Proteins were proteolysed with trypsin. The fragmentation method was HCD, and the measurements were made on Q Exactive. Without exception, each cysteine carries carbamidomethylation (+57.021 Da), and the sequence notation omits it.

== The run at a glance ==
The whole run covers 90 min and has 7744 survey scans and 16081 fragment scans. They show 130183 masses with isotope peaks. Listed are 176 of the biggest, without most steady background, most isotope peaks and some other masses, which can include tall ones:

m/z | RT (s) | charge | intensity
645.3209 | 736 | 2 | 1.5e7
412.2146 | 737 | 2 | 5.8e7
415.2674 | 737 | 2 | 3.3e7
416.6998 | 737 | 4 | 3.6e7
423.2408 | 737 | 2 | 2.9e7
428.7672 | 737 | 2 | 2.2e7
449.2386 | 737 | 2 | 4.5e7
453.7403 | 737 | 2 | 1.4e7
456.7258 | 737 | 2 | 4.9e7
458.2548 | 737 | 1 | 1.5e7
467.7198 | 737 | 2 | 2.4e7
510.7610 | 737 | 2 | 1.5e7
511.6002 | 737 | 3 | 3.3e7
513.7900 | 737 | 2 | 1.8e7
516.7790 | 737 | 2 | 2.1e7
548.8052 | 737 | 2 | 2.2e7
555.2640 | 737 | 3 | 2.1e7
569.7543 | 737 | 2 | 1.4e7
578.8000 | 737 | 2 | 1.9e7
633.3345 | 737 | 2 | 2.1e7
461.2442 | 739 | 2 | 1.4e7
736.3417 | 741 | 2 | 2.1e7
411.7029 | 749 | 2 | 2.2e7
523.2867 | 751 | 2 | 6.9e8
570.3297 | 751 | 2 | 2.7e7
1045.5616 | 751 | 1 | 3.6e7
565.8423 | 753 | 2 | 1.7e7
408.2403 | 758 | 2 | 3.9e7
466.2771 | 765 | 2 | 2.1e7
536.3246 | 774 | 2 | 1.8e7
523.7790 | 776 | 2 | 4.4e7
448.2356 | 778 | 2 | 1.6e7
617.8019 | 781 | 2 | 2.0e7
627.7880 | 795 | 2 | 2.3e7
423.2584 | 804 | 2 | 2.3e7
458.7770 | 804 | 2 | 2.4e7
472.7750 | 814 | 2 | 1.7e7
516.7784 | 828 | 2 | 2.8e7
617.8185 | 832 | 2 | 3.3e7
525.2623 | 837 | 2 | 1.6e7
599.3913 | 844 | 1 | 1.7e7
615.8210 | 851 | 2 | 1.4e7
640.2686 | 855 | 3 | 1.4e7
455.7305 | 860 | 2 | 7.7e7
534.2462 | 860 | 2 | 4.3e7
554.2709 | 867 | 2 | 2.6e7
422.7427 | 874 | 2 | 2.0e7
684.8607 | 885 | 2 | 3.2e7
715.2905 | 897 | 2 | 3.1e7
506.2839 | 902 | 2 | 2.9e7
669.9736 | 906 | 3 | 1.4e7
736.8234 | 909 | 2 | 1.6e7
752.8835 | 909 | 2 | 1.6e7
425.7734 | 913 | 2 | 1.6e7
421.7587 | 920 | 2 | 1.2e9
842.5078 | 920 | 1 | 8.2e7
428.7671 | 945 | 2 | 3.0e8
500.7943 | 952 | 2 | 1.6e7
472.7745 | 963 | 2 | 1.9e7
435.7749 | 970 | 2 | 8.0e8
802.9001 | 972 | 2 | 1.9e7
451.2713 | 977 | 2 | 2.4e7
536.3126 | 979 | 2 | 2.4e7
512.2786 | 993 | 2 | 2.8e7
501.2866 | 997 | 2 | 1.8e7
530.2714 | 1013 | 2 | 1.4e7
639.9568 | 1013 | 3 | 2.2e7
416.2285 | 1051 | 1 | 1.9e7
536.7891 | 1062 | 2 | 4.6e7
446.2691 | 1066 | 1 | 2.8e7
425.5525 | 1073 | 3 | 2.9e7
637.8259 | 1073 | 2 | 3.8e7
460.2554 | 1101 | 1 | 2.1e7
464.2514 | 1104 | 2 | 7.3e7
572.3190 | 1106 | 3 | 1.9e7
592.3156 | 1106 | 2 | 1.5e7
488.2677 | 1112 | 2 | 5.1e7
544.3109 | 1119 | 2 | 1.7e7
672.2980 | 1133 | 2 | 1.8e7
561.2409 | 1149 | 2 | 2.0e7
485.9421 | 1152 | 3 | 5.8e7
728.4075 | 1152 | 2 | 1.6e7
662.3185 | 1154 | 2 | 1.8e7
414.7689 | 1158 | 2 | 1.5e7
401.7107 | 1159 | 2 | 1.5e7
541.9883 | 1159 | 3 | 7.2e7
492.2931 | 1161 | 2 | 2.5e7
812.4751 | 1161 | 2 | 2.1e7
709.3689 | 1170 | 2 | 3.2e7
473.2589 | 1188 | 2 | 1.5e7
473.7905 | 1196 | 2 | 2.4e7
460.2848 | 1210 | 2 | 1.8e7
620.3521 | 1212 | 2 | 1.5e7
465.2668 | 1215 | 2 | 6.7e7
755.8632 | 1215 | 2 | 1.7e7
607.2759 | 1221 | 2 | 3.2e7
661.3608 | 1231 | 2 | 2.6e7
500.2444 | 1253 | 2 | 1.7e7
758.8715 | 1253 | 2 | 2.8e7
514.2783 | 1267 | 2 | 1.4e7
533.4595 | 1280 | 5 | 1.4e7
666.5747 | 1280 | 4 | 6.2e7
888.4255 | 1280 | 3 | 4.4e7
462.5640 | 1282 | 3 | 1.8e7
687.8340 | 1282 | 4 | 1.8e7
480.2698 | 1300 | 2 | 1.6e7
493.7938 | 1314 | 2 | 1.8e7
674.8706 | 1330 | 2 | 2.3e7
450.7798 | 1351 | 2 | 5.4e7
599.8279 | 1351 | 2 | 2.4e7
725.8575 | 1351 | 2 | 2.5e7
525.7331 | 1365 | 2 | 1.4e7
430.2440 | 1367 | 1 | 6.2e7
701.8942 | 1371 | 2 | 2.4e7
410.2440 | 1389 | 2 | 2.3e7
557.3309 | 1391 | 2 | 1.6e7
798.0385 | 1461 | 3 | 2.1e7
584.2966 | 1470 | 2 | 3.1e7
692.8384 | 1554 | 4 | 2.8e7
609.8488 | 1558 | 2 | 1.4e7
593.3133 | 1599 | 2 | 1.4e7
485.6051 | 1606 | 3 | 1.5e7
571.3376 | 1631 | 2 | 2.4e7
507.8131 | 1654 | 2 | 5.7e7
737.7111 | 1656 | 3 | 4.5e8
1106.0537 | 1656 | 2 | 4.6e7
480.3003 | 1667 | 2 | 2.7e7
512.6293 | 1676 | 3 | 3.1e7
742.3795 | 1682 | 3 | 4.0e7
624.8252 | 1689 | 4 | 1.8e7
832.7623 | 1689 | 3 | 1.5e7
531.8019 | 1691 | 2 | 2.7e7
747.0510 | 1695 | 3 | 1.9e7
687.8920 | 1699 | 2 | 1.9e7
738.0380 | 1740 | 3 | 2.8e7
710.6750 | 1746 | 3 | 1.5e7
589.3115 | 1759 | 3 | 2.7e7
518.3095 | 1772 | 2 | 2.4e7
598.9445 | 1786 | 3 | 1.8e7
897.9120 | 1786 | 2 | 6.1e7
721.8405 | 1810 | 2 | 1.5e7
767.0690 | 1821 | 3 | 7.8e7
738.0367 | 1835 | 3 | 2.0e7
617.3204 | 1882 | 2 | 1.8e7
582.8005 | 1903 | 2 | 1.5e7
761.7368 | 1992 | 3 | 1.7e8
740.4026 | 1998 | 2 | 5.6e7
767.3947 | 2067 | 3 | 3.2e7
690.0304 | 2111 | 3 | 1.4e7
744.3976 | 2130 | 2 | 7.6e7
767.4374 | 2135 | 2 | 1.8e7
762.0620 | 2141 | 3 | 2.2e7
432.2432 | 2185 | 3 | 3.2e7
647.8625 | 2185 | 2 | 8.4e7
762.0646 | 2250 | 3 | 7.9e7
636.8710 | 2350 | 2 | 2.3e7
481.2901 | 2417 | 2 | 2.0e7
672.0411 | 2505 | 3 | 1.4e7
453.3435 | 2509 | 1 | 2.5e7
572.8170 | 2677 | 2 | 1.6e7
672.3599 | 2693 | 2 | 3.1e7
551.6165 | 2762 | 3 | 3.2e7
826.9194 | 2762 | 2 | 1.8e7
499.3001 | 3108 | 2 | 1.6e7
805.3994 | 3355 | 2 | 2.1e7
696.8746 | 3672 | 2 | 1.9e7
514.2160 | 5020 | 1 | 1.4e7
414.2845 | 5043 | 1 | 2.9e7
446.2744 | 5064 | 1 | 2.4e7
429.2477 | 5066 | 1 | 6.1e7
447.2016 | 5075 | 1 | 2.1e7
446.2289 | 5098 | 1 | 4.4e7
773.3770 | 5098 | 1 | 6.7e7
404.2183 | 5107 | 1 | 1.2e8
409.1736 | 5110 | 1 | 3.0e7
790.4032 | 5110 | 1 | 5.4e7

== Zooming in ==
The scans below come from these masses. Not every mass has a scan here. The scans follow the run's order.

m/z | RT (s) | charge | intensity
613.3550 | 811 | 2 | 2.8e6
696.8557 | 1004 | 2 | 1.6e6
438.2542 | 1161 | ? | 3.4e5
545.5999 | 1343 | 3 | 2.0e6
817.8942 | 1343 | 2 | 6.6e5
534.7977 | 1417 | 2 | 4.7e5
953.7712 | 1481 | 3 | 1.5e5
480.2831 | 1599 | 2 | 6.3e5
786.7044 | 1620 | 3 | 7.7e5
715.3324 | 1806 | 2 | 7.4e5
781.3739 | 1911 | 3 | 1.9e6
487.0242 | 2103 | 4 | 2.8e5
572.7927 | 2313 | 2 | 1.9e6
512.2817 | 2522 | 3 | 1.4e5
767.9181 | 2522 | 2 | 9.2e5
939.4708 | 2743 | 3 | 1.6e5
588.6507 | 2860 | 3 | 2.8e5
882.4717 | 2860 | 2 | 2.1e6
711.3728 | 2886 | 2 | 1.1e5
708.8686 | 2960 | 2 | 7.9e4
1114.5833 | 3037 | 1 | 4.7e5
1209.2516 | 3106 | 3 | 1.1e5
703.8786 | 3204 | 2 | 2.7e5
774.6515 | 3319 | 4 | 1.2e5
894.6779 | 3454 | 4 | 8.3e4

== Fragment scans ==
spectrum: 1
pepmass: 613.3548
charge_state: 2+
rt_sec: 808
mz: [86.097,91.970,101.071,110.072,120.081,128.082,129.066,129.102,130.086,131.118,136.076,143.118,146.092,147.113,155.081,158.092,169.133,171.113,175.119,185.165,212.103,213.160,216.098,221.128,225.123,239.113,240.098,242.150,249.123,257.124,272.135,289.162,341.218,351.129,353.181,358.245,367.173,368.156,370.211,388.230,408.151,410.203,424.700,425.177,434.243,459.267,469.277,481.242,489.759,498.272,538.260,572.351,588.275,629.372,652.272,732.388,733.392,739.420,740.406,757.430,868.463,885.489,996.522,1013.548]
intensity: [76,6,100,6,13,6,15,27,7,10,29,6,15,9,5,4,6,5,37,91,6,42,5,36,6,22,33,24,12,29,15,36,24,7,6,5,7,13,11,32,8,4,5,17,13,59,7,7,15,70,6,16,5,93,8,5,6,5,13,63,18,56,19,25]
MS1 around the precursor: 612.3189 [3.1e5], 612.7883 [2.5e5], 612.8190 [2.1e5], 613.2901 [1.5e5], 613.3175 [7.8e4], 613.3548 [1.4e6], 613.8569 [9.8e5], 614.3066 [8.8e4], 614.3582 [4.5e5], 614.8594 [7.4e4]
Proposed peptides:
#1 VLQQQGLAVNR (prob. 0.99)
What each peak is: y1 at 175.119, y2 at 289.162, y3 at 388.230, y4 at 459.267, y5 at 572.351, y6 at 629.372, y7 at 757.430, y8 at 885.489, y9 at 1013.548, b2 at 213.160, b3 at 341.218, b4 at 469.277, y1-NH3 at 158.092, y2-NH3 at 272.135, y7-NH3 at 740.406, y8-NH3 at 868.463, y9-NH3 at 996.522, a2 at 185.165, internal GL-CO at 143.118, internal GL at 171.113, internal LQ at 242.150, internal QQ at 257.124, internal LQQ at 370.211, Imm-L/I at 86.097, Imm-Q at 101.071

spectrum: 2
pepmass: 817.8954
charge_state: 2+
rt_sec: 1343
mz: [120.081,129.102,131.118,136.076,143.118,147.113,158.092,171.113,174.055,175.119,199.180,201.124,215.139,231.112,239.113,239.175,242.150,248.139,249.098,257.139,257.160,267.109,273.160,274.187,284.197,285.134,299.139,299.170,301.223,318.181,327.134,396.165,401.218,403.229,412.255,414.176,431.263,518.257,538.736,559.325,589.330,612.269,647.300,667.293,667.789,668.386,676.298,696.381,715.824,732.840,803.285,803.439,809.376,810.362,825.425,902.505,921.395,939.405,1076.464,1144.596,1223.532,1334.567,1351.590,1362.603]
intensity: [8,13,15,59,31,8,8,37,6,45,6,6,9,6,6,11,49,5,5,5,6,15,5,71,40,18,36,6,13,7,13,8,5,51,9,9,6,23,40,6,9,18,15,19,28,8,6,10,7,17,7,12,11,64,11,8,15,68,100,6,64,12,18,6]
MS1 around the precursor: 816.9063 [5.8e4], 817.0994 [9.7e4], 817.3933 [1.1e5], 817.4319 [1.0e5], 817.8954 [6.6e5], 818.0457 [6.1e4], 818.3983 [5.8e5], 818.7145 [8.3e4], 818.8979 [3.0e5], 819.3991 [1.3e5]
Proposed peptides:
#1 GLLQFHEYEDEVR (prob. 0.99)
What each peak is: y1 at 175.119, y2 at 274.187, y3 at 403.229, y4 at 518.257, y5 at 647.300, y6 at 810.362, y7 at 939.405, y8 at 1076.464, y8²⁺ at 538.736, y9 at 1223.532, y9²⁺ at 612.269, y10 at 1351.590, y10²⁺ at 676.298, y11²⁺ at 732.840, b2 at 171.113, b3 at 284.197, b4 at 412.255, b5 at 559.325, b6 at 696.381, b7 at 825.425, y1-NH3 at 158.092, y2-NH3 at 257.160, y7-H2O at 921.395, y10-NH3 at 1334.567, y10-H2O²⁺ at 667.293, y10-NH3²⁺ at 667.789, a2 at 143.118, a6 at 668.386, p-NH3²⁺ at 809.376, internal HE-CO at 239.113, internal LQ at 242.150, internal HE-H2O at 249.098, internal FH-CO at 257.139, internal HE at 267.109, internal FH at 285.134, internal FHE-H2O at 396.165, internal FHE at 414.176, Imm-F at 120.081, Imm-Y at 136.076

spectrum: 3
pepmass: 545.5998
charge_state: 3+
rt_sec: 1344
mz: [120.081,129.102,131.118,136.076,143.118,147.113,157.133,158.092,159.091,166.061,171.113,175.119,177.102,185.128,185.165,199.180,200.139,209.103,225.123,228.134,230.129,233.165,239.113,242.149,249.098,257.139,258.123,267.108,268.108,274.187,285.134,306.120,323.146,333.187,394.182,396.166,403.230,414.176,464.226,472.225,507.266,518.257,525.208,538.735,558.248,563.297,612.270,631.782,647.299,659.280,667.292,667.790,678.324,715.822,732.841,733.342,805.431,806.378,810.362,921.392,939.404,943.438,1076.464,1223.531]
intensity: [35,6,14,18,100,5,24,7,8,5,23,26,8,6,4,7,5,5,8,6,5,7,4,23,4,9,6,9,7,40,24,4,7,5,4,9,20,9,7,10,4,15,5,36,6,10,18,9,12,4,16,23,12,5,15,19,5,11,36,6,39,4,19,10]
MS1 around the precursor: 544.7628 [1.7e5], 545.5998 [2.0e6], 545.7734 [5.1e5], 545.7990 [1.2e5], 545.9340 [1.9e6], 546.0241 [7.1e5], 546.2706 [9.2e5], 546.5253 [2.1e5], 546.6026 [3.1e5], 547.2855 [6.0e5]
Same neutral mass as scan 2, in a different charge state and at about the same time. The peaks in common include scan 2's y5, y6, y7, y8, y8²⁺, y9, y9²⁺ and y11²⁺.
Proposed peptides:
#1 GLLQFHEYEDEVR (prob. 0.99)
What each peak is: y1 at 175.119, y2 at 274.187, y3 at 403.230, y4 at 518.257, y5 at 647.299, y6 at 810.362, y7 at 939.404, y8 at 1076.464, y8²⁺ at 538.735, y9 at 1223.531, y9²⁺ at 612.270, y11²⁺ at 732.841, b2 at 171.113, y1-NH3 at 158.092, y7-H2O at 921.392, y10-H2O²⁺ at 667.292, y10-NH3²⁺ at 667.790, a2 at 143.118, internal HE-CO at 239.113, internal LQ at 242.149, internal HE-H2O at 249.098, internal FH-CO at 257.139, internal HE at 267.108, internal FH at 285.134, internal FHE-H2O at 396.166, internal FHE at 414.176, Imm-F at 120.081, Imm-Y at 136.076, y11²⁺ 13C at 733.342

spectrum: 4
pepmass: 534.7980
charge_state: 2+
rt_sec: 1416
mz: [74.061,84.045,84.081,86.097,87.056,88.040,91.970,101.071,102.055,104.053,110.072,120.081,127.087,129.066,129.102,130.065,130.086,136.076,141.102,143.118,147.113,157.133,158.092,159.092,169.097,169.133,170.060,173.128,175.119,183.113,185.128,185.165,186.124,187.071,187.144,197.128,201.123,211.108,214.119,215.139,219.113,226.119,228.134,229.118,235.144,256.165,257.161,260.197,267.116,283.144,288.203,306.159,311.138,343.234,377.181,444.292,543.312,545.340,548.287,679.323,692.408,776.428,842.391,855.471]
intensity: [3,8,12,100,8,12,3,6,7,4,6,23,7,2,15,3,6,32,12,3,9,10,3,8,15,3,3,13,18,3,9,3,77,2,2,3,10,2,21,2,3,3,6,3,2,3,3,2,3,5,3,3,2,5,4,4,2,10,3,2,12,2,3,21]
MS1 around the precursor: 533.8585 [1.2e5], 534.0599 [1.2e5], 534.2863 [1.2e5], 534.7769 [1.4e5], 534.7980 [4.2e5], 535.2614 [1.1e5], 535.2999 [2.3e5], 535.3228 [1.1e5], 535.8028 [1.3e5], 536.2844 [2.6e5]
Proposed peptides:
#1 NVYFTGIVR (prob. 0.99)
What each peak is: y1 at 175.119, y4 at 444.292, y5 at 545.340, y6 at 692.408, y7 at 855.471, b2 at 214.119, b3 at 377.181, y1-NH3 at 158.092, y2-NH3 at 257.161, a1 at 87.056, a2 at 186.124, internal YF-CO at 283.144, internal YF at 311.138, Imm-T at 74.061, Imm-L/I at 86.097, Imm-F at 120.081, Imm-Y at 136.076

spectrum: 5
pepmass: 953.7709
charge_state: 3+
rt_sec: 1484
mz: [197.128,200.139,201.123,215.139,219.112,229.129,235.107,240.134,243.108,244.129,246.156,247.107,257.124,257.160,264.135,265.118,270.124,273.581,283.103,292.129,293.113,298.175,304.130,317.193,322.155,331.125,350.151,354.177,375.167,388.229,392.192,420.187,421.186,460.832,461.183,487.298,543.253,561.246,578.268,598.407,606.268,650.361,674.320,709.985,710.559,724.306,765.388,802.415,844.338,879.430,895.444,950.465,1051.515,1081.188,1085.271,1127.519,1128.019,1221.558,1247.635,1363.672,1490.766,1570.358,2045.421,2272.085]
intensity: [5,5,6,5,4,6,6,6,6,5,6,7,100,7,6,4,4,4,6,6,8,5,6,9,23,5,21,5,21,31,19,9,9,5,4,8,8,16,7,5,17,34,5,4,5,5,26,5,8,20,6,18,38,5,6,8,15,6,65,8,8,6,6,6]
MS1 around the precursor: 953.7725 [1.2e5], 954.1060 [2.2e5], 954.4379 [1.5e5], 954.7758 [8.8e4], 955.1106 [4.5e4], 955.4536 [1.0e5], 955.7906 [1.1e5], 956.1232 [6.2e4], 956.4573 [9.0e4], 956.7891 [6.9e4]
Proposed peptides: not identified

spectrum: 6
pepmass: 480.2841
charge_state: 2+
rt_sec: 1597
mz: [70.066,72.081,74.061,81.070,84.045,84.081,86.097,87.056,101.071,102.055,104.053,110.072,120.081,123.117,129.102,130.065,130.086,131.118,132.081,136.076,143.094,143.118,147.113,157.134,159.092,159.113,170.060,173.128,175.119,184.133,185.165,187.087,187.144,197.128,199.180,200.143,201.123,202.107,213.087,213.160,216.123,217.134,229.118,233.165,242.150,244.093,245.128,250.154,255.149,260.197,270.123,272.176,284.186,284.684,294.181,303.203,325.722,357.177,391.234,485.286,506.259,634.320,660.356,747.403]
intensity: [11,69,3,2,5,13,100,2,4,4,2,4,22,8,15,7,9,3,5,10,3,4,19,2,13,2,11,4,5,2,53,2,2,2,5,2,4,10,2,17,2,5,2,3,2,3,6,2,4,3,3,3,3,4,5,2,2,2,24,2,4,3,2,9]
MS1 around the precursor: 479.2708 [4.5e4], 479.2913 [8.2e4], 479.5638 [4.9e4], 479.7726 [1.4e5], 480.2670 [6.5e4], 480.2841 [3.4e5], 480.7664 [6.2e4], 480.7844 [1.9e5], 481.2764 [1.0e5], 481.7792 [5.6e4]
Proposed peptides:
#1 VLLQDPFK (prob. 0.99)
What each peak is: y1 at 147.113, y2 at 294.181, y3 at 391.234, y4 at 506.259, y5 at 634.320, y6 at 747.403, b2 at 213.160, y1-H2O at 129.102, y1-NH3 at 130.086, a2 at 185.165, internal DP at 213.087, internal PF-CO at 217.134, internal LQ at 242.150, internal QD at 244.093, internal PF at 245.128, internal LQD at 357.177, Imm-P at 70.066, Imm-V at 72.081, Imm-Q-NH3 at 84.045, Imm-K-NH3 at 84.081, Imm-L/I at 86.097, Imm-Q at 101.071, Imm-F at 120.081

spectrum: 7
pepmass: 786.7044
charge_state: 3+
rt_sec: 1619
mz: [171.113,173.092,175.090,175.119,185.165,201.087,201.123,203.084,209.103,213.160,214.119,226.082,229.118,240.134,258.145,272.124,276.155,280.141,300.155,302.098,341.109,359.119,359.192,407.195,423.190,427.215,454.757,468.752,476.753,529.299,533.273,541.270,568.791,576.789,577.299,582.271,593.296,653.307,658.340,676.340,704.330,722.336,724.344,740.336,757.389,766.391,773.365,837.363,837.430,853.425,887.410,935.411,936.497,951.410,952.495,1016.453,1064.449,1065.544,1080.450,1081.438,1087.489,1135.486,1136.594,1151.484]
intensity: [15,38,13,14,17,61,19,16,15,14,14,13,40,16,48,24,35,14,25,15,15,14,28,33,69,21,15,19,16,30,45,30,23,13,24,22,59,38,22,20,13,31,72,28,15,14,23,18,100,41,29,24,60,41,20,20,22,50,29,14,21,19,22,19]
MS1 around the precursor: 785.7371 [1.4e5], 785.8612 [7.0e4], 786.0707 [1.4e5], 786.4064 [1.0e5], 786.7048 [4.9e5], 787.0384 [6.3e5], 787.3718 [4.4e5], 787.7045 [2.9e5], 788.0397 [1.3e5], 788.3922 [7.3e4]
Proposed peptides:
#1 AMELHAALVEAAAENDEGLM[+15.9949]EK (prob. 0.99)
What each peak is: y2 at 276.155, y3 at 423.190, y5 at 593.296, y6 at 722.336, y7 at 837.363, y8 at 951.410, y9 at 1080.450, y10 at 1151.484, b2 at 203.084, b5 at 582.271, b6 at 653.307, b7 at 724.344, b8 at 837.430, b9 at 936.497, b9²⁺ at 468.752, b10 at 1065.544, b10²⁺ at 533.273, b11²⁺ at 568.791, y2-H2O at 258.145, y3-CH4SO at 359.192, y5-CH4SO at 529.299, y6-CH4SO at 658.340, y6-H2O at 704.330, y7-CH4SO at 773.365, y8-CH4SO at 887.410, y9-CH4SO at 1016.453, y10-CH4SO at 1087.489, a2 at 175.090, internal GL at 171.113, internal EA-CO at 173.092, internal LV-CO at 185.165, internal EA at 201.087, internal VE-CO at 201.123, internal HA at 209.103, internal LV at 213.160, internal AAA at 214.119, internal VE at 229.118, internal EAA at 272.124, internal HAA at 280.141, internal VEA at 300.155, internal DEG at 302.098, internal END-H2O at 341.109, internal END at 359.119

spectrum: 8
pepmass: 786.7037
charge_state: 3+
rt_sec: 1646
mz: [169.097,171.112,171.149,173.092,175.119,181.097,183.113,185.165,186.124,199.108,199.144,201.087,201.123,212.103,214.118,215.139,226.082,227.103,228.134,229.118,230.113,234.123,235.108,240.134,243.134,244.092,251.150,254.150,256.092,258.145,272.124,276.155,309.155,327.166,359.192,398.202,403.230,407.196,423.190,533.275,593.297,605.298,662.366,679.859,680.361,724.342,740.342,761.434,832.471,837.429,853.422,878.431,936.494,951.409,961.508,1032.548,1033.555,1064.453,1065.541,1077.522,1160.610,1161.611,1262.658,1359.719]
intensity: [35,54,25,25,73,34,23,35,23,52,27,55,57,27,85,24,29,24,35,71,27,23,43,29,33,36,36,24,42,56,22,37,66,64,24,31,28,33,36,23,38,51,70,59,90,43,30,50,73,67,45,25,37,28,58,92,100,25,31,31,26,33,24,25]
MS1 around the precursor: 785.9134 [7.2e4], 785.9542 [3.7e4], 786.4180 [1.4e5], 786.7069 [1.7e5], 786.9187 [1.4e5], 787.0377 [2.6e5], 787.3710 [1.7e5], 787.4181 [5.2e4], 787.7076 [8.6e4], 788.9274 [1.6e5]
The same precursor as scan 7 and at about the same time. Recurring here: scan 7's b8, b9, b10, b10²⁺, y2, y3, y5 and y8.
Proposed peptides:
#1 AMELHAALVEAAAENDEGLM[+15.9949]EK (prob. 0.90)
What each peak is: y2 at 276.155, y3 at 423.190, y5 at 593.297, y8 at 951.409, b7 at 724.342, b8 at 837.429, b9 at 936.494, b10 at 1065.541, b10²⁺ at 533.275, y2-H2O at 258.145, y3-CH4SO at 359.192

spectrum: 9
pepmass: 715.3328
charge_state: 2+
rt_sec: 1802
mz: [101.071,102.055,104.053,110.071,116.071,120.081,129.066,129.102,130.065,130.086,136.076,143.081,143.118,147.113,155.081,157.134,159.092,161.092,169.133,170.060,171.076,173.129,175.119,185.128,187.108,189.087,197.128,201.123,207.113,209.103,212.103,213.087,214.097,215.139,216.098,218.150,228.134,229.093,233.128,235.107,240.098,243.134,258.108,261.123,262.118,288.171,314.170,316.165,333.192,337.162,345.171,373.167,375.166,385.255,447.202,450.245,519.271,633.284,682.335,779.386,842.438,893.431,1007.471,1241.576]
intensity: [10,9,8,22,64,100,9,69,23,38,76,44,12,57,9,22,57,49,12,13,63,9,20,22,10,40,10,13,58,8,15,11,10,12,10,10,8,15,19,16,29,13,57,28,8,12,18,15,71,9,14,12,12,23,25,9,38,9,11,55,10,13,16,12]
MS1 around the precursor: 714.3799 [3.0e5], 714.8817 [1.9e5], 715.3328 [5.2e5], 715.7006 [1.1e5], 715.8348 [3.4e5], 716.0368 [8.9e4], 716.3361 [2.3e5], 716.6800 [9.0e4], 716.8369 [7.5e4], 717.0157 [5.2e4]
Proposed peptides:
#1 STSFNNPYWWK (prob. 0.99)
What each peak is: y1 at 147.113, y2 at 333.192, y3 at 519.271, y4 at 682.335, y5 at 779.386, y6 at 893.431, y7 at 1007.471, y9 at 1241.576, b2 at 189.087, y1-H2O at 129.102, y1-NH3 at 130.086, y2-NH3 at 316.165, b2-H2O at 171.076, b3-H2O at 258.108, a2 at 161.092, internal SF-CO at 207.113, internal NP at 212.103, internal NN at 229.093, internal PY-CO at 233.128, internal SF at 235.107, internal PY at 261.123, internal FN at 262.118, internal WW-CO at 345.171, internal WW at 373.167, internal NPY at 375.166, internal PYW at 447.202, internal PYWW at 633.284, Imm-F at 120.081, Imm-Y at 136.076, Imm-W at 159.092

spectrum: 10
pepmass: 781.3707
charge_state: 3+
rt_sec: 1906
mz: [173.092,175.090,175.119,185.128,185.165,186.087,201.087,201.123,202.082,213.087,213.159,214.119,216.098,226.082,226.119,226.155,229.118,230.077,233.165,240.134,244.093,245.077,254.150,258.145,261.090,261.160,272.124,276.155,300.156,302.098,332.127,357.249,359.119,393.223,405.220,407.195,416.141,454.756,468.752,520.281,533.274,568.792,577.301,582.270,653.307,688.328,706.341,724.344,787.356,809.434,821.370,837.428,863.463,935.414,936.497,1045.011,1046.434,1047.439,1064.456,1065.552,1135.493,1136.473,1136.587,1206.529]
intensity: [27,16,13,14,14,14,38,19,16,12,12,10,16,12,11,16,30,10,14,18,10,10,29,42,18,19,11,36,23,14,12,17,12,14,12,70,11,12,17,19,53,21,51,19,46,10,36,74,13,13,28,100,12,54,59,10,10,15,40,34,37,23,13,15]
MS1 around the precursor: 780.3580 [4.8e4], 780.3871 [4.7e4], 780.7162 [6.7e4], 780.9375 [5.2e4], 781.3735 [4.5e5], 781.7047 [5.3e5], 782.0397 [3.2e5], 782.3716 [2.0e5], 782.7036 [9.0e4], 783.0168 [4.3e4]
Against scan 8, this peptide measures about 16.00 Da lighter. Shared peaks include that scan's b7, b8, b9, b10²⁺ and y2. Moved by the same mass: that scan's y3 to 407.195, y5 to 577.301, y8 to 935.414.
Proposed peptides:
#1 AMELHAALVEAAAENDEGLMEK (prob. 0.98)
What each peak is: y2 at 276.155, y3 at 407.195, y4 at 520.281, y5 at 577.301, y6 at 706.341, y7 at 821.370, y8 at 935.414, y9 at 1064.456, y10 at 1135.493, y11 at 1206.529, b3 at 332.127, b5 at 582.270, b6 at 653.307, b7 at 724.344, b8 at 837.428, b9 at 936.497, b9²⁺ at 468.752, b10²⁺ at 533.274, b11²⁺ at 568.792, y2-H2O at 258.145, y6-H2O at 688.328, y9-NH3 at 1047.439, a2 at 175.090, a8 at 809.434, internal EA-CO at 173.092, internal AL at 185.128, internal LV-CO at 185.165, internal EA at 201.087, internal VE-CO at 201.123, internal ND-CO at 202.082, internal LV at 213.159, internal AAA at 214.119, internal EN-CO at 216.098, internal EN-H2O at 226.082, internal VE at 229.118, internal ND at 230.077, internal EN at 244.093, internal DE at 245.077, internal ME at 261.090, internal EAA at 272.124, internal VEA at 300.156, internal DEG at 302.098, internal END at 359.119, internal LHAA at 393.223, internal NDEG at 416.141

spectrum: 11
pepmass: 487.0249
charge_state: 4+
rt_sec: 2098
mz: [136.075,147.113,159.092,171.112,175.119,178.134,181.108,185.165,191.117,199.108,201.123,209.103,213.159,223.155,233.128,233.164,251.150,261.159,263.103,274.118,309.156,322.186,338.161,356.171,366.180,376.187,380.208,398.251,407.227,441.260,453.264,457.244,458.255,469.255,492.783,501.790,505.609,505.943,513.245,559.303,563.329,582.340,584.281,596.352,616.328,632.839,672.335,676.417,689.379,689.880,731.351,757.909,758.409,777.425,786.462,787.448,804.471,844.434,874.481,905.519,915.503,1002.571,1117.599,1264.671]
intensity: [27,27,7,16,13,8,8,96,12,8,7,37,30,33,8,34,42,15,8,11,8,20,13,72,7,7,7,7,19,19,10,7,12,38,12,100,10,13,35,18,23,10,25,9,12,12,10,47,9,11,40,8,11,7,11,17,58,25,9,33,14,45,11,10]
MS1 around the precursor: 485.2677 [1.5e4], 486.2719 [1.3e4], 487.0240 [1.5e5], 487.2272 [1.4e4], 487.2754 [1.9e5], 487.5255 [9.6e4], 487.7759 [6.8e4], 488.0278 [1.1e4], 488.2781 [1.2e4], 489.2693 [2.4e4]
Proposed peptides:
#1 VLFAHLFDPTQLRPYK (prob. 0.99)
What each peak is: y1 at 147.113, y3 at 407.227, y4 at 563.329, y5 at 676.417, y6 at 804.471, y7 at 905.519, y7²⁺ at 453.264, y8 at 1002.571, y8²⁺ at 501.790, y9 at 1117.599, y9²⁺ at 559.303, y10 at 1264.671, y10²⁺ at 632.839, y11²⁺ at 689.379, y12²⁺ at 757.909, y12³⁺ at 505.609, b2 at 213.159, y6-NH3 at 787.448, y8-H2O²⁺ at 492.783, a2 at 185.165, internal PT-CO at 171.112, internal AH-CO at 181.108, internal PT at 199.108, internal AH at 209.103, internal HL-CO at 223.155, internal LF-CO at 233.164, internal HL at 251.150, internal LF at 261.159, internal FD at 263.103, internal AHL at 322.186, internal FAH at 356.171, internal LFD at 376.187, internal QLR at 398.251, internal LFAH at 469.255, internal HLFD at 513.245, internal PTQLR at 596.352, Imm-Y at 136.075, y12³⁺ 13C at 505.943, y11²⁺ 13C at 689.880, y12²⁺ 13C at 758.409

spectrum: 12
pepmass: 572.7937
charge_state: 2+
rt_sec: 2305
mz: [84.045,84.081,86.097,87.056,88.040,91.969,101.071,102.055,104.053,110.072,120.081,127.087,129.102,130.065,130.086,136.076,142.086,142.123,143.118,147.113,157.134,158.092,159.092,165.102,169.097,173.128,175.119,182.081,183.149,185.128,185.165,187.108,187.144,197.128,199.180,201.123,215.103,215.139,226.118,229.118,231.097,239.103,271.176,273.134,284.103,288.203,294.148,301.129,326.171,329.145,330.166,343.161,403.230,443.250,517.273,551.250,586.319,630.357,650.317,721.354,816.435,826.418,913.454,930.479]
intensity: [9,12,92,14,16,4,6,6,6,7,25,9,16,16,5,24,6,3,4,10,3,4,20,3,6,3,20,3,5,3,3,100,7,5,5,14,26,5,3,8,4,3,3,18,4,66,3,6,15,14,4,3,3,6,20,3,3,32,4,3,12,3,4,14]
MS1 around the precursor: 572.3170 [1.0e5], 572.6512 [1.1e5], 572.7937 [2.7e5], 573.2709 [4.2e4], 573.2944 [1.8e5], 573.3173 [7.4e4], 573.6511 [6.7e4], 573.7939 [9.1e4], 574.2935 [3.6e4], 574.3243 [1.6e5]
Proposed peptides:
#1 DVNWLNDLR (prob. 0.99)
What each peak is: y1 at 175.119, y2 at 288.203, y3 at 403.230, y4 at 517.273, y5 at 630.357, y6 at 816.435, y7 at 930.479, b2 at 215.103, b3 at 329.145, y1-NH3 at 158.092, y2-NH3 at 271.176, y7-NH3 at 913.454, a1 at 88.040, a2 at 187.108, internal DL-CO at 201.123, internal DL at 229.118, internal NW-CO at 273.134, internal NW at 301.129, internal LND at 343.161, Imm-L/I at 86.097, Imm-N at 87.056, Imm-W at 159.092

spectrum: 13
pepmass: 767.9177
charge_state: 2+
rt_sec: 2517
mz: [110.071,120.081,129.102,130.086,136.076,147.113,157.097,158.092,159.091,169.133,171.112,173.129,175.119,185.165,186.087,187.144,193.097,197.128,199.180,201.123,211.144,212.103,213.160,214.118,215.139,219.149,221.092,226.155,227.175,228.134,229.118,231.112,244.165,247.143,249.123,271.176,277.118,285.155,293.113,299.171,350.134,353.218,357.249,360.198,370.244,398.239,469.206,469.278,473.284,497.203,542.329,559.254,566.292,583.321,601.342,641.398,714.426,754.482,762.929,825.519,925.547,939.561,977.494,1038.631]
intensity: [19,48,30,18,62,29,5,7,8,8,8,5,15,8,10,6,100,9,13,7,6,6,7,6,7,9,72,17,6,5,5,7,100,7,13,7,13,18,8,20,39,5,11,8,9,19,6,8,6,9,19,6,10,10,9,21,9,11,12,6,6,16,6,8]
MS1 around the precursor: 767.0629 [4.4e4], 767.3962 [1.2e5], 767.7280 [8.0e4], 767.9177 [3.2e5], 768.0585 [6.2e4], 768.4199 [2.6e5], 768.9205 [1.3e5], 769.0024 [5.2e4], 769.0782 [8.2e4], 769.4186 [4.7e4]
Proposed peptides:
#1 GYEFVNAIVGGAIPK (prob. 0.99)
What each peak is: y1 at 147.113, y2 at 244.165, y3 at 357.249, y6 at 542.329, y7 at 641.398, y8 at 754.482, y9 at 825.519, y10 at 939.561, y11 at 1038.631, b2 at 221.092, b3 at 350.134, b4 at 497.203, y1-H2O at 129.102, y1-NH3 at 130.086, y2-H2O at 226.155, a2 at 193.097, a4 at 469.206, internal VG at 157.097, internal NA-CO at 158.092, internal IV-CO at 185.165, internal NA at 186.087, internal IP at 211.144, internal IV at 213.160, internal VN at 214.118, internal FV-CO at 219.149, internal FV at 247.143, internal EF-CO at 249.123, internal EF at 277.118, internal VNA at 285.155, internal YE at 293.113, internal NAI at 299.171, internal VNAI at 398.239, Imm-F at 120.081, Imm-Y at 136.076

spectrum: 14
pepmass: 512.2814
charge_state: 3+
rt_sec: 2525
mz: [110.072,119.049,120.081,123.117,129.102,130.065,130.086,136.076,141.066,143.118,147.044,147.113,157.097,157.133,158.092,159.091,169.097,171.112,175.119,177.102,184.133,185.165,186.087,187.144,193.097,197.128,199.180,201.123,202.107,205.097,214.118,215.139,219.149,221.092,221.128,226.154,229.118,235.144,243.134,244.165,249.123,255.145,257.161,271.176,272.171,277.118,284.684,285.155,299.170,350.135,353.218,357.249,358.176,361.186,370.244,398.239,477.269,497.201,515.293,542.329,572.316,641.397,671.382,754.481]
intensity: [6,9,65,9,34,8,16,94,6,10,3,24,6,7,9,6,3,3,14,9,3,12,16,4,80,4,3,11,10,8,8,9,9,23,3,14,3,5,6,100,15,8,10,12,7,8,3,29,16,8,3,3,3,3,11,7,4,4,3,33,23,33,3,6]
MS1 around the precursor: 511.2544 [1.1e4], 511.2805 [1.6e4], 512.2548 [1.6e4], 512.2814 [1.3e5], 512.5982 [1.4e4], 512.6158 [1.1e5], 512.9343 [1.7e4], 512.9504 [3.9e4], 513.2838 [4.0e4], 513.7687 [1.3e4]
Same neutral mass as scan 13, in a different charge state and at about the same time. Shared peaks include that scan's b3, b4, y1, y2, y3, y6, y7 and y8.
Proposed peptides:
#1 GYEFVNAIVGGAIPK (prob. 0.99)
What each peak is: y1 at 147.113, y2 at 244.165, y3 at 357.249, y6 at 542.329, y7 at 641.397, y8 at 754.481, b2 at 221.092, b3 at 350.135, b4 at 497.201, y1-H2O at 129.102, y1-NH3 at 130.086, y2-H2O at 226.154, a2 at 193.097, internal VG at 157.097, internal NA-CO at 158.092, internal NA at 186.087, internal VN at 214.118, internal EF-CO at 249.123, internal EF at 277.118, internal VNA at 285.155, internal NAI at 299.170, internal FVN at 361.186, internal VNAI at 398.239, Imm-F at 120.081, Imm-Y at 136.076

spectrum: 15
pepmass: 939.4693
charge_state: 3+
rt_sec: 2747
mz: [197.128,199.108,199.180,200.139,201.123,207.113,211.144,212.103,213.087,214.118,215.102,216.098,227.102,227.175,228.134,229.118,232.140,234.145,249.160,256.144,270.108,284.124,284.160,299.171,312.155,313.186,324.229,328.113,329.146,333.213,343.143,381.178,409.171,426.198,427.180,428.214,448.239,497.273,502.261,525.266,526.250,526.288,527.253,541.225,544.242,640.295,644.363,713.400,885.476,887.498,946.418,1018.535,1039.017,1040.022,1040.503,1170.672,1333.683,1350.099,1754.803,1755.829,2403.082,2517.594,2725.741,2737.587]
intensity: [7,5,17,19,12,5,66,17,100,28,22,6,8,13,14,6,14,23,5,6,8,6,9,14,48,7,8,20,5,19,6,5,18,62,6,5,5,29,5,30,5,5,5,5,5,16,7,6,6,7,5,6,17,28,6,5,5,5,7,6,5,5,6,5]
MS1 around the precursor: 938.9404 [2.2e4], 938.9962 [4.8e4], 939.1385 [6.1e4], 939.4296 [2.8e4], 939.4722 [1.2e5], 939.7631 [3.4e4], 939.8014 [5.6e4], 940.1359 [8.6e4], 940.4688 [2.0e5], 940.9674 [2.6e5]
Proposed peptides:
#1 VDPDVNVPLISDMSSDIMSRPVDVSK picked at isotope +1 (prob. 0.99)
What each peak is: y2 at 234.145, y3 at 333.213, y4 at 448.239, y6 at 644.363, y8 at 887.498, y9 at 1018.535, y12 at 1333.683, y19²⁺ at 1039.017, b2 at 215.102, b3 at 312.155, b4 at 427.180, b5 at 526.250, b6 at 640.295, b4-H2O at 409.171, a3 at 284.160, internal VNV at 313.186, internal PLI at 324.229, internal DPD at 328.113, internal DVN at 329.146, internal PDVN at 426.198, internal DVNV at 428.214, internal PDVNV at 525.266, internal PLISD at 526.288, b5 13C at 527.253

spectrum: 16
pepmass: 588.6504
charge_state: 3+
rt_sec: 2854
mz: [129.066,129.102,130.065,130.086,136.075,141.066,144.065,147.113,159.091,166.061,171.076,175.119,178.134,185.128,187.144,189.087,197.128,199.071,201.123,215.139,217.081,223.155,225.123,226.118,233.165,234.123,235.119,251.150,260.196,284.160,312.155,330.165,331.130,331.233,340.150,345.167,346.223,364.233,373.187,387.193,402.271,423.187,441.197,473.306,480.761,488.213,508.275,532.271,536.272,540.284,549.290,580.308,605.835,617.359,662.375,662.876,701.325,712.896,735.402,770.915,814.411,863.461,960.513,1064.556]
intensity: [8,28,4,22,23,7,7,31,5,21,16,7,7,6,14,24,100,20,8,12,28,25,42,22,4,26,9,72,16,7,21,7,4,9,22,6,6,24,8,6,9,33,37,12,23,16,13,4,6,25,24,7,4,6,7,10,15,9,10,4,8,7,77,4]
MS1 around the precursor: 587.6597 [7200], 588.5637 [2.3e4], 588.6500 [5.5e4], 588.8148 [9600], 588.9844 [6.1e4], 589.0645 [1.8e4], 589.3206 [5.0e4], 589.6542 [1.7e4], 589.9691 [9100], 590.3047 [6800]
Proposed peptides:
#1 [-17.0265]-QLDTLLHPQFDAAALK (prob. 0.99)
What each peak is: y1 at 147.113, y2 at 260.196, y3 at 331.233, y4 at 402.271, y5 at 473.306, y7 at 735.402, y8 at 863.461, y9 at 960.513, y9²⁺ at 480.761, y10²⁺ at 549.290, y11²⁺ at 605.835, y12²⁺ at 662.375, y13²⁺ at 712.896, b2 at 225.123, b3 at 340.150, b4 at 441.197, y1-H2O at 129.102, y1-NH3 at 130.086, y10-H2O²⁺ at 540.284, b4-H2O at 423.187, b5-H2O at 536.272, a2 at 197.128, a3 at 312.155, internal AL at 185.128, internal TL-CO at 187.144, internal DT-CO at 189.087, internal DT-H2O at 199.071, internal TL at 215.139, internal DT at 217.081, internal LH-CO at 223.155, internal PQ at 226.118, internal HP at 235.119, internal LH at 251.150, internal LDT at 330.165, internal LLH at 364.233, internal PQF at 373.187, internal PQFD at 488.213, y12²⁺ 13C at 662.876

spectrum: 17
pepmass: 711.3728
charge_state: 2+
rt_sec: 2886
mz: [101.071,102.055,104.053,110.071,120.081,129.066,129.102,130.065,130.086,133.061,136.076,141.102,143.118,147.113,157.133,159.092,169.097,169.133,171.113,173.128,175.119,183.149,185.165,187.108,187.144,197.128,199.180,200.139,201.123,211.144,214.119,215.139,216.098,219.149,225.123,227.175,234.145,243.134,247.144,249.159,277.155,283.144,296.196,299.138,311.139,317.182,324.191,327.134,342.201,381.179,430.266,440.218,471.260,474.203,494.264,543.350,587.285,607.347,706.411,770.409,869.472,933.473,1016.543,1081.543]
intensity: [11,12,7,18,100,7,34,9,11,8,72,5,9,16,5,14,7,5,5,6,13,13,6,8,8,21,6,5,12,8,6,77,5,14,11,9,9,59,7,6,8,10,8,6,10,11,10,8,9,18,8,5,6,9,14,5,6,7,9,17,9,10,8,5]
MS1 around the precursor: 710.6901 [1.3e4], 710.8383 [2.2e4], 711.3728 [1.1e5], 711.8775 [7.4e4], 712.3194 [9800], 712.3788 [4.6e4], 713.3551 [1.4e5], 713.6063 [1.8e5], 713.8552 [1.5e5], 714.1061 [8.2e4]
Proposed peptides:
#1 ELVFYYLIM[+15.9949]SK (prob. 0.99)
What each peak is: y1 at 147.113, y2 at 234.145, y3 at 381.179, y4 at 494.264, y5 at 607.347, y6 at 770.409, y7 at 933.473, b2 at 243.134, b3 at 342.201, y1-H2O at 129.102, y1-NH3 at 130.086, y3-CH4SO at 317.182, y4-CH4SO at 430.266, y5-CH4SO at 543.350, y6-CH4SO at 706.411, y7-CH4SO at 869.472, y8-CH4SO at 1016.543, b2-H2O at 225.123, b3-H2O at 324.191, b4-H2O at 471.260, a1 at 102.055, a2 at 215.139, internal LI-CO at 199.180, internal VF-CO at 219.149, internal LI at 227.175, internal VF at 247.144, internal YL-CO at 249.159, internal YL at 277.155, internal FY-CO at 283.144, internal YY-CO at 299.138, internal FY at 311.139, internal YY at 327.134, internal YYL at 440.218, internal FYY at 474.203, internal FYYL at 587.285, Imm-M at 104.053, Imm-F at 120.081, Imm-Y at 136.076

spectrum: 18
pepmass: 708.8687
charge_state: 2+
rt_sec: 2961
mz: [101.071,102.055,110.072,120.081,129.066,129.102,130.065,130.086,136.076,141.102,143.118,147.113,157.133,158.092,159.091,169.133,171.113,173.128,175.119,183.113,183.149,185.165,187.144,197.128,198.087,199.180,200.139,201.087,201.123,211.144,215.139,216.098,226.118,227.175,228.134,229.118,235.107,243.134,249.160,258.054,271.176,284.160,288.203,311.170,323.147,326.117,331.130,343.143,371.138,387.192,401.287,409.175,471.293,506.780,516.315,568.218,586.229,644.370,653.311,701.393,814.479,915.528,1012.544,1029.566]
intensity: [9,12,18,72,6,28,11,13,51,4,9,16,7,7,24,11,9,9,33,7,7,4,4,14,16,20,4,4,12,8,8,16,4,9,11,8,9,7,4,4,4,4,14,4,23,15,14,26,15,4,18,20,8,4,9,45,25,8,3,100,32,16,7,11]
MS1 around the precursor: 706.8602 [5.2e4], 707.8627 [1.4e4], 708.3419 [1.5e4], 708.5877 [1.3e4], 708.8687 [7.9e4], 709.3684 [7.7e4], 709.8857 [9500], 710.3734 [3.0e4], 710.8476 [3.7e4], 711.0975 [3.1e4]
Proposed peptides:
#1 CNINTIGQDLLR (prob. 0.99)
What each peak is: y1 at 175.119, y2 at 288.203, y3 at 401.287, y4 at 516.315, y5 at 644.370, y6 at 701.393, y7 at 814.479, y8 at 915.528, y9 at 1029.566, y1-NH3 at 158.092, y2-NH3 at 271.176, y9-NH3 at 1012.544, y9-NH3²⁺ at 506.780, b2-NH3 at 258.054, b3-NH3 at 371.138, b5-NH3 at 586.229, Imm-Q at 101.071

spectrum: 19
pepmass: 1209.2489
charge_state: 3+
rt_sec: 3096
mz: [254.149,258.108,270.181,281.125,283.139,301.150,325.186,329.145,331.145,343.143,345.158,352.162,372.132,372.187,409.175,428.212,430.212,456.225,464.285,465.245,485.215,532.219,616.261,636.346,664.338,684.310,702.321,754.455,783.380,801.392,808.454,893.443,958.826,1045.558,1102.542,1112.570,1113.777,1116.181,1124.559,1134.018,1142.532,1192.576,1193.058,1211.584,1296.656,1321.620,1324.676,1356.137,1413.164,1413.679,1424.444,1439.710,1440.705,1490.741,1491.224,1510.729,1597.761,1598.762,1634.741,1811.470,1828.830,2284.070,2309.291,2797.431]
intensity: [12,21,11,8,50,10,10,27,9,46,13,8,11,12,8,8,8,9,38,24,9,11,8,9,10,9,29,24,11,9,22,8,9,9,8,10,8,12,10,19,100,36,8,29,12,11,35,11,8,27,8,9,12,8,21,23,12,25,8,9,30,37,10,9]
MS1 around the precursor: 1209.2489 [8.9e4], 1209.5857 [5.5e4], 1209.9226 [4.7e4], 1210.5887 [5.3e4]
Proposed peptides:
#1 AASAACLGVLAEQVPNMICASADLSNSDKTDGFLK picked at isotope +1 (prob. 0.65)
#2 AASAACLGVLAEQ[+0.9840]VPNMICASADLSNSDKTDGFLK (prob. 0.35)
What each peak is (best match): y4 at 464.285, y7 at 808.454, y10 at 1124.559, y11 at 1211.584, y12 at 1324.676, y13 at 1439.710, y14 at 1510.729, y15 at 1597.761, y17 at 1828.830, y21 at 2284.070, y21²⁺ at 1142.532, y25²⁺ at 1356.137, y28²⁺ at 1490.741, b4 at 301.150, b5 at 372.187, b6 at 532.219, b8 at 702.321, b9 at 801.392, y21-NH3²⁺ at 1134.018, b4-H2O at 283.139, b8-H2O at 684.310, b9-H2O at 783.380, internal EQ at 258.108, internal LGV at 270.181, internal QVP at 325.186, internal AEQ at 329.145, internal CLG at 331.145, internal PNM at 343.143, internal ACL at 345.158, internal AEQV at 428.212, internal CLGV at 430.212, internal PNMI at 456.225, internal PNMIC at 616.261, y13 13C at 1440.705, y15 13C at 1598.762

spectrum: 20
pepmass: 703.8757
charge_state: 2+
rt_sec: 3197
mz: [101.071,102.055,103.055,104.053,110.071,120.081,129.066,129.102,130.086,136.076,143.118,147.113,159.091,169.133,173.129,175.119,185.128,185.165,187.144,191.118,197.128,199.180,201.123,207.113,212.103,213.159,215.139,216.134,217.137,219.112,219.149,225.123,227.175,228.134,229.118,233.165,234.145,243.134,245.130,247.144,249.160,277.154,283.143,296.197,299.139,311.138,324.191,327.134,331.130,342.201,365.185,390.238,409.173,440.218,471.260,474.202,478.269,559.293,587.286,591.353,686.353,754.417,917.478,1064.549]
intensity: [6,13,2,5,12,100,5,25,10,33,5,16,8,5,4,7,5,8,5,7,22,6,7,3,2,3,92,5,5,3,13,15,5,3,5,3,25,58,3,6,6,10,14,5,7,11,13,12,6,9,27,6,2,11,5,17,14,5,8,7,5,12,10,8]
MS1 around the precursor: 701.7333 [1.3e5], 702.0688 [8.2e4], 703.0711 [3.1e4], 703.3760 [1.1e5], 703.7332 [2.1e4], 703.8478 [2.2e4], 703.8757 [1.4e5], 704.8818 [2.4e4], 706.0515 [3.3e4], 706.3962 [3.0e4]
Proposed peptides:
#1 ELVFYYLIMSK picked at isotope +1 (prob. 0.99)
What each peak is: y1 at 147.113, y2 at 234.145, y3 at 365.185, y4 at 478.269, y5 at 591.353, y6 at 754.417, y7 at 917.478, y8 at 1064.549, b2 at 243.134, b3 at 342.201, y1-H2O at 129.102, y1-NH3 at 130.086, y2-H2O at 216.134, b2-H2O at 225.123, b3-H2O at 324.191, b4-H2O at 471.260, a1 at 102.055, a2 at 215.139, internal LV-CO at 185.165, internal LI-CO at 199.180, internal LV at 213.159, internal IM-CO at 217.137, internal VF-CO at 219.149, internal LI at 227.175, internal IM at 245.130, internal VF at 247.144, internal YL-CO at 249.160, internal YL at 277.154, internal FY-CO at 283.143, internal YY-CO at 299.139, internal FY at 311.138, internal YY at 327.134, internal YLI at 390.238, internal YYL at 440.218, internal FYY at 474.202, internal FYYL at 587.286, Imm-M at 104.053, Imm-F at 120.081, Imm-Y at 136.076

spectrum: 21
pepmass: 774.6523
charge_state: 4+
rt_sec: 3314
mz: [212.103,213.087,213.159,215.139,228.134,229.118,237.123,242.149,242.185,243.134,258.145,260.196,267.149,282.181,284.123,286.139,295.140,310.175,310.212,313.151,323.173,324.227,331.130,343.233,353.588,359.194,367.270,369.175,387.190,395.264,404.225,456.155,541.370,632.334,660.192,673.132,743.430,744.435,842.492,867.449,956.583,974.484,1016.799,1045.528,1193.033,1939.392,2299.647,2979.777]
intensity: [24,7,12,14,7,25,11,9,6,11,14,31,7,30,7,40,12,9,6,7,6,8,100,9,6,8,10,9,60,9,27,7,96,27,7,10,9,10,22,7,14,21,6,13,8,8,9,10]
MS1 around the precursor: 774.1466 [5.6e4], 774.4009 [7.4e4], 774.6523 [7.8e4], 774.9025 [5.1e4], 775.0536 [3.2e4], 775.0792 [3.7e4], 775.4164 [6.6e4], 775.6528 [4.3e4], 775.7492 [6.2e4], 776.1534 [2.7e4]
Proposed peptides: no confident match

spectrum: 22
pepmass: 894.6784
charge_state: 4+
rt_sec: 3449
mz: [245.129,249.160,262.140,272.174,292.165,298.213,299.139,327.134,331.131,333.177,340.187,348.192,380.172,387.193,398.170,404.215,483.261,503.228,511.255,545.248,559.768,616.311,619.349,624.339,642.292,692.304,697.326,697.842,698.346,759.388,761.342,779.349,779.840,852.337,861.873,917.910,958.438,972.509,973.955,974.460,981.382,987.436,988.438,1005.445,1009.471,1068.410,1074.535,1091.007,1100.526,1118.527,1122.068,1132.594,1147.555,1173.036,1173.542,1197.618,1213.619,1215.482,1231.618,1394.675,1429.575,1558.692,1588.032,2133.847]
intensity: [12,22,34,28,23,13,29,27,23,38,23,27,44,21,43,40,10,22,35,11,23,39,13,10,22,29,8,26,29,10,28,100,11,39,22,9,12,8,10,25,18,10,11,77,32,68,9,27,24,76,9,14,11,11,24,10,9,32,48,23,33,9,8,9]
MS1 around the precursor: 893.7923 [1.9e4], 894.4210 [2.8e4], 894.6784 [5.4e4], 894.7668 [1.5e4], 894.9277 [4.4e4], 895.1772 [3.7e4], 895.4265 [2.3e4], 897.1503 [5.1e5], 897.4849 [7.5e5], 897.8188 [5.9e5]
Proposed peptides:
#1 HPYFYAPELLYYAIIYKDVFSECCQAADK picked at isotope +1 (prob. 0.99)
What each peak is: y2 at 262.140, y3 at 333.177, y4 at 404.215, y6 at 692.304, y7 at 852.337, y8 at 981.382, y9 at 1068.410, y10 at 1215.482, y12 at 1429.575, y16²⁺ at 973.955, y17²⁺ at 1009.471, y18²⁺ at 1091.007, b4 at 545.248, b6 at 779.349, b8 at 1005.445, b8²⁺ at 503.228, b9 at 1118.527, b9²⁺ at 559.768, b10 at 1231.618, b10²⁺ at 616.311, b11 at 1394.675, b11²⁺ at 697.842, y4-NH3 at 387.193, b3-H2O at 380.172, b6-H2O at 761.342, b8-H2O at 987.436, b9-H2O at 1100.526, b10-H2O at 1213.619, b18-H2O²⁺ at 1122.068, internal YK at 292.165, internal AII at 298.213, internal YY-CO at 299.139, internal YY at 327.134, internal PEL at 340.187, internal YAI at 348.192, internal YYA at 398.170, internal LYYA at 511.255, internal PYFYA at 642.292, b11²⁺ 13C at 698.346, y16²⁺ 13C at 974.460, b8-H2O 13C at 988.438

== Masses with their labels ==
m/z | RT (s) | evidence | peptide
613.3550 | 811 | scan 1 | VLQQQGLAVNR
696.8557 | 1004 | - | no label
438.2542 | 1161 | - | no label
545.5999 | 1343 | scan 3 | GLLQFHEYEDEVR
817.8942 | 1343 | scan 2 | GLLQFHEYEDEVR
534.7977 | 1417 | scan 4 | NVYFTGIVR
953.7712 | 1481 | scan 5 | no label
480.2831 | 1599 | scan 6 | VLLQDPFK
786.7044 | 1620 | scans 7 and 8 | AMELHAALVEAAAENDEGLM[+15.9949]EK
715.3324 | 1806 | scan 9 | STSFNNPYWWK
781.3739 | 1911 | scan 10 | AMELHAALVEAAAENDEGLMEK
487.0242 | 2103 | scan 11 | VLFAHLFDPTQLRPYK
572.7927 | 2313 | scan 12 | DVNWLNDLR
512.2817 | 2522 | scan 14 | GYEFVNAIVGGAIPK
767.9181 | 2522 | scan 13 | GYEFVNAIVGGAIPK
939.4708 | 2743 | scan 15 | VDPDVNVPLISDMSSDIMSRPVDVSK picked at isotope +1
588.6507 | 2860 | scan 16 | [-17.0265]-QLDTLLHPQFDAAALK
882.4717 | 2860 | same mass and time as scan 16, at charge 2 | [-17.0265]-QLDTLLHPQFDAAALK
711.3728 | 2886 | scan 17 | ELVFYYLIM[+15.9949]SK
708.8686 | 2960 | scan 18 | CNINTIGQDLLR
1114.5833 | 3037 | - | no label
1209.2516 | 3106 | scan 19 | AASAACLGVLAEQVPNMICASADLSNSDKTDGFLK picked at isotope +1 (uncertain)
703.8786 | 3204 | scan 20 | ELVFYYLIMSK picked at isotope +1
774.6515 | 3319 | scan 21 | no label
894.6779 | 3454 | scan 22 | HPYFYAPELLYYAIIYKDVFSECCQAADK picked at isotope +1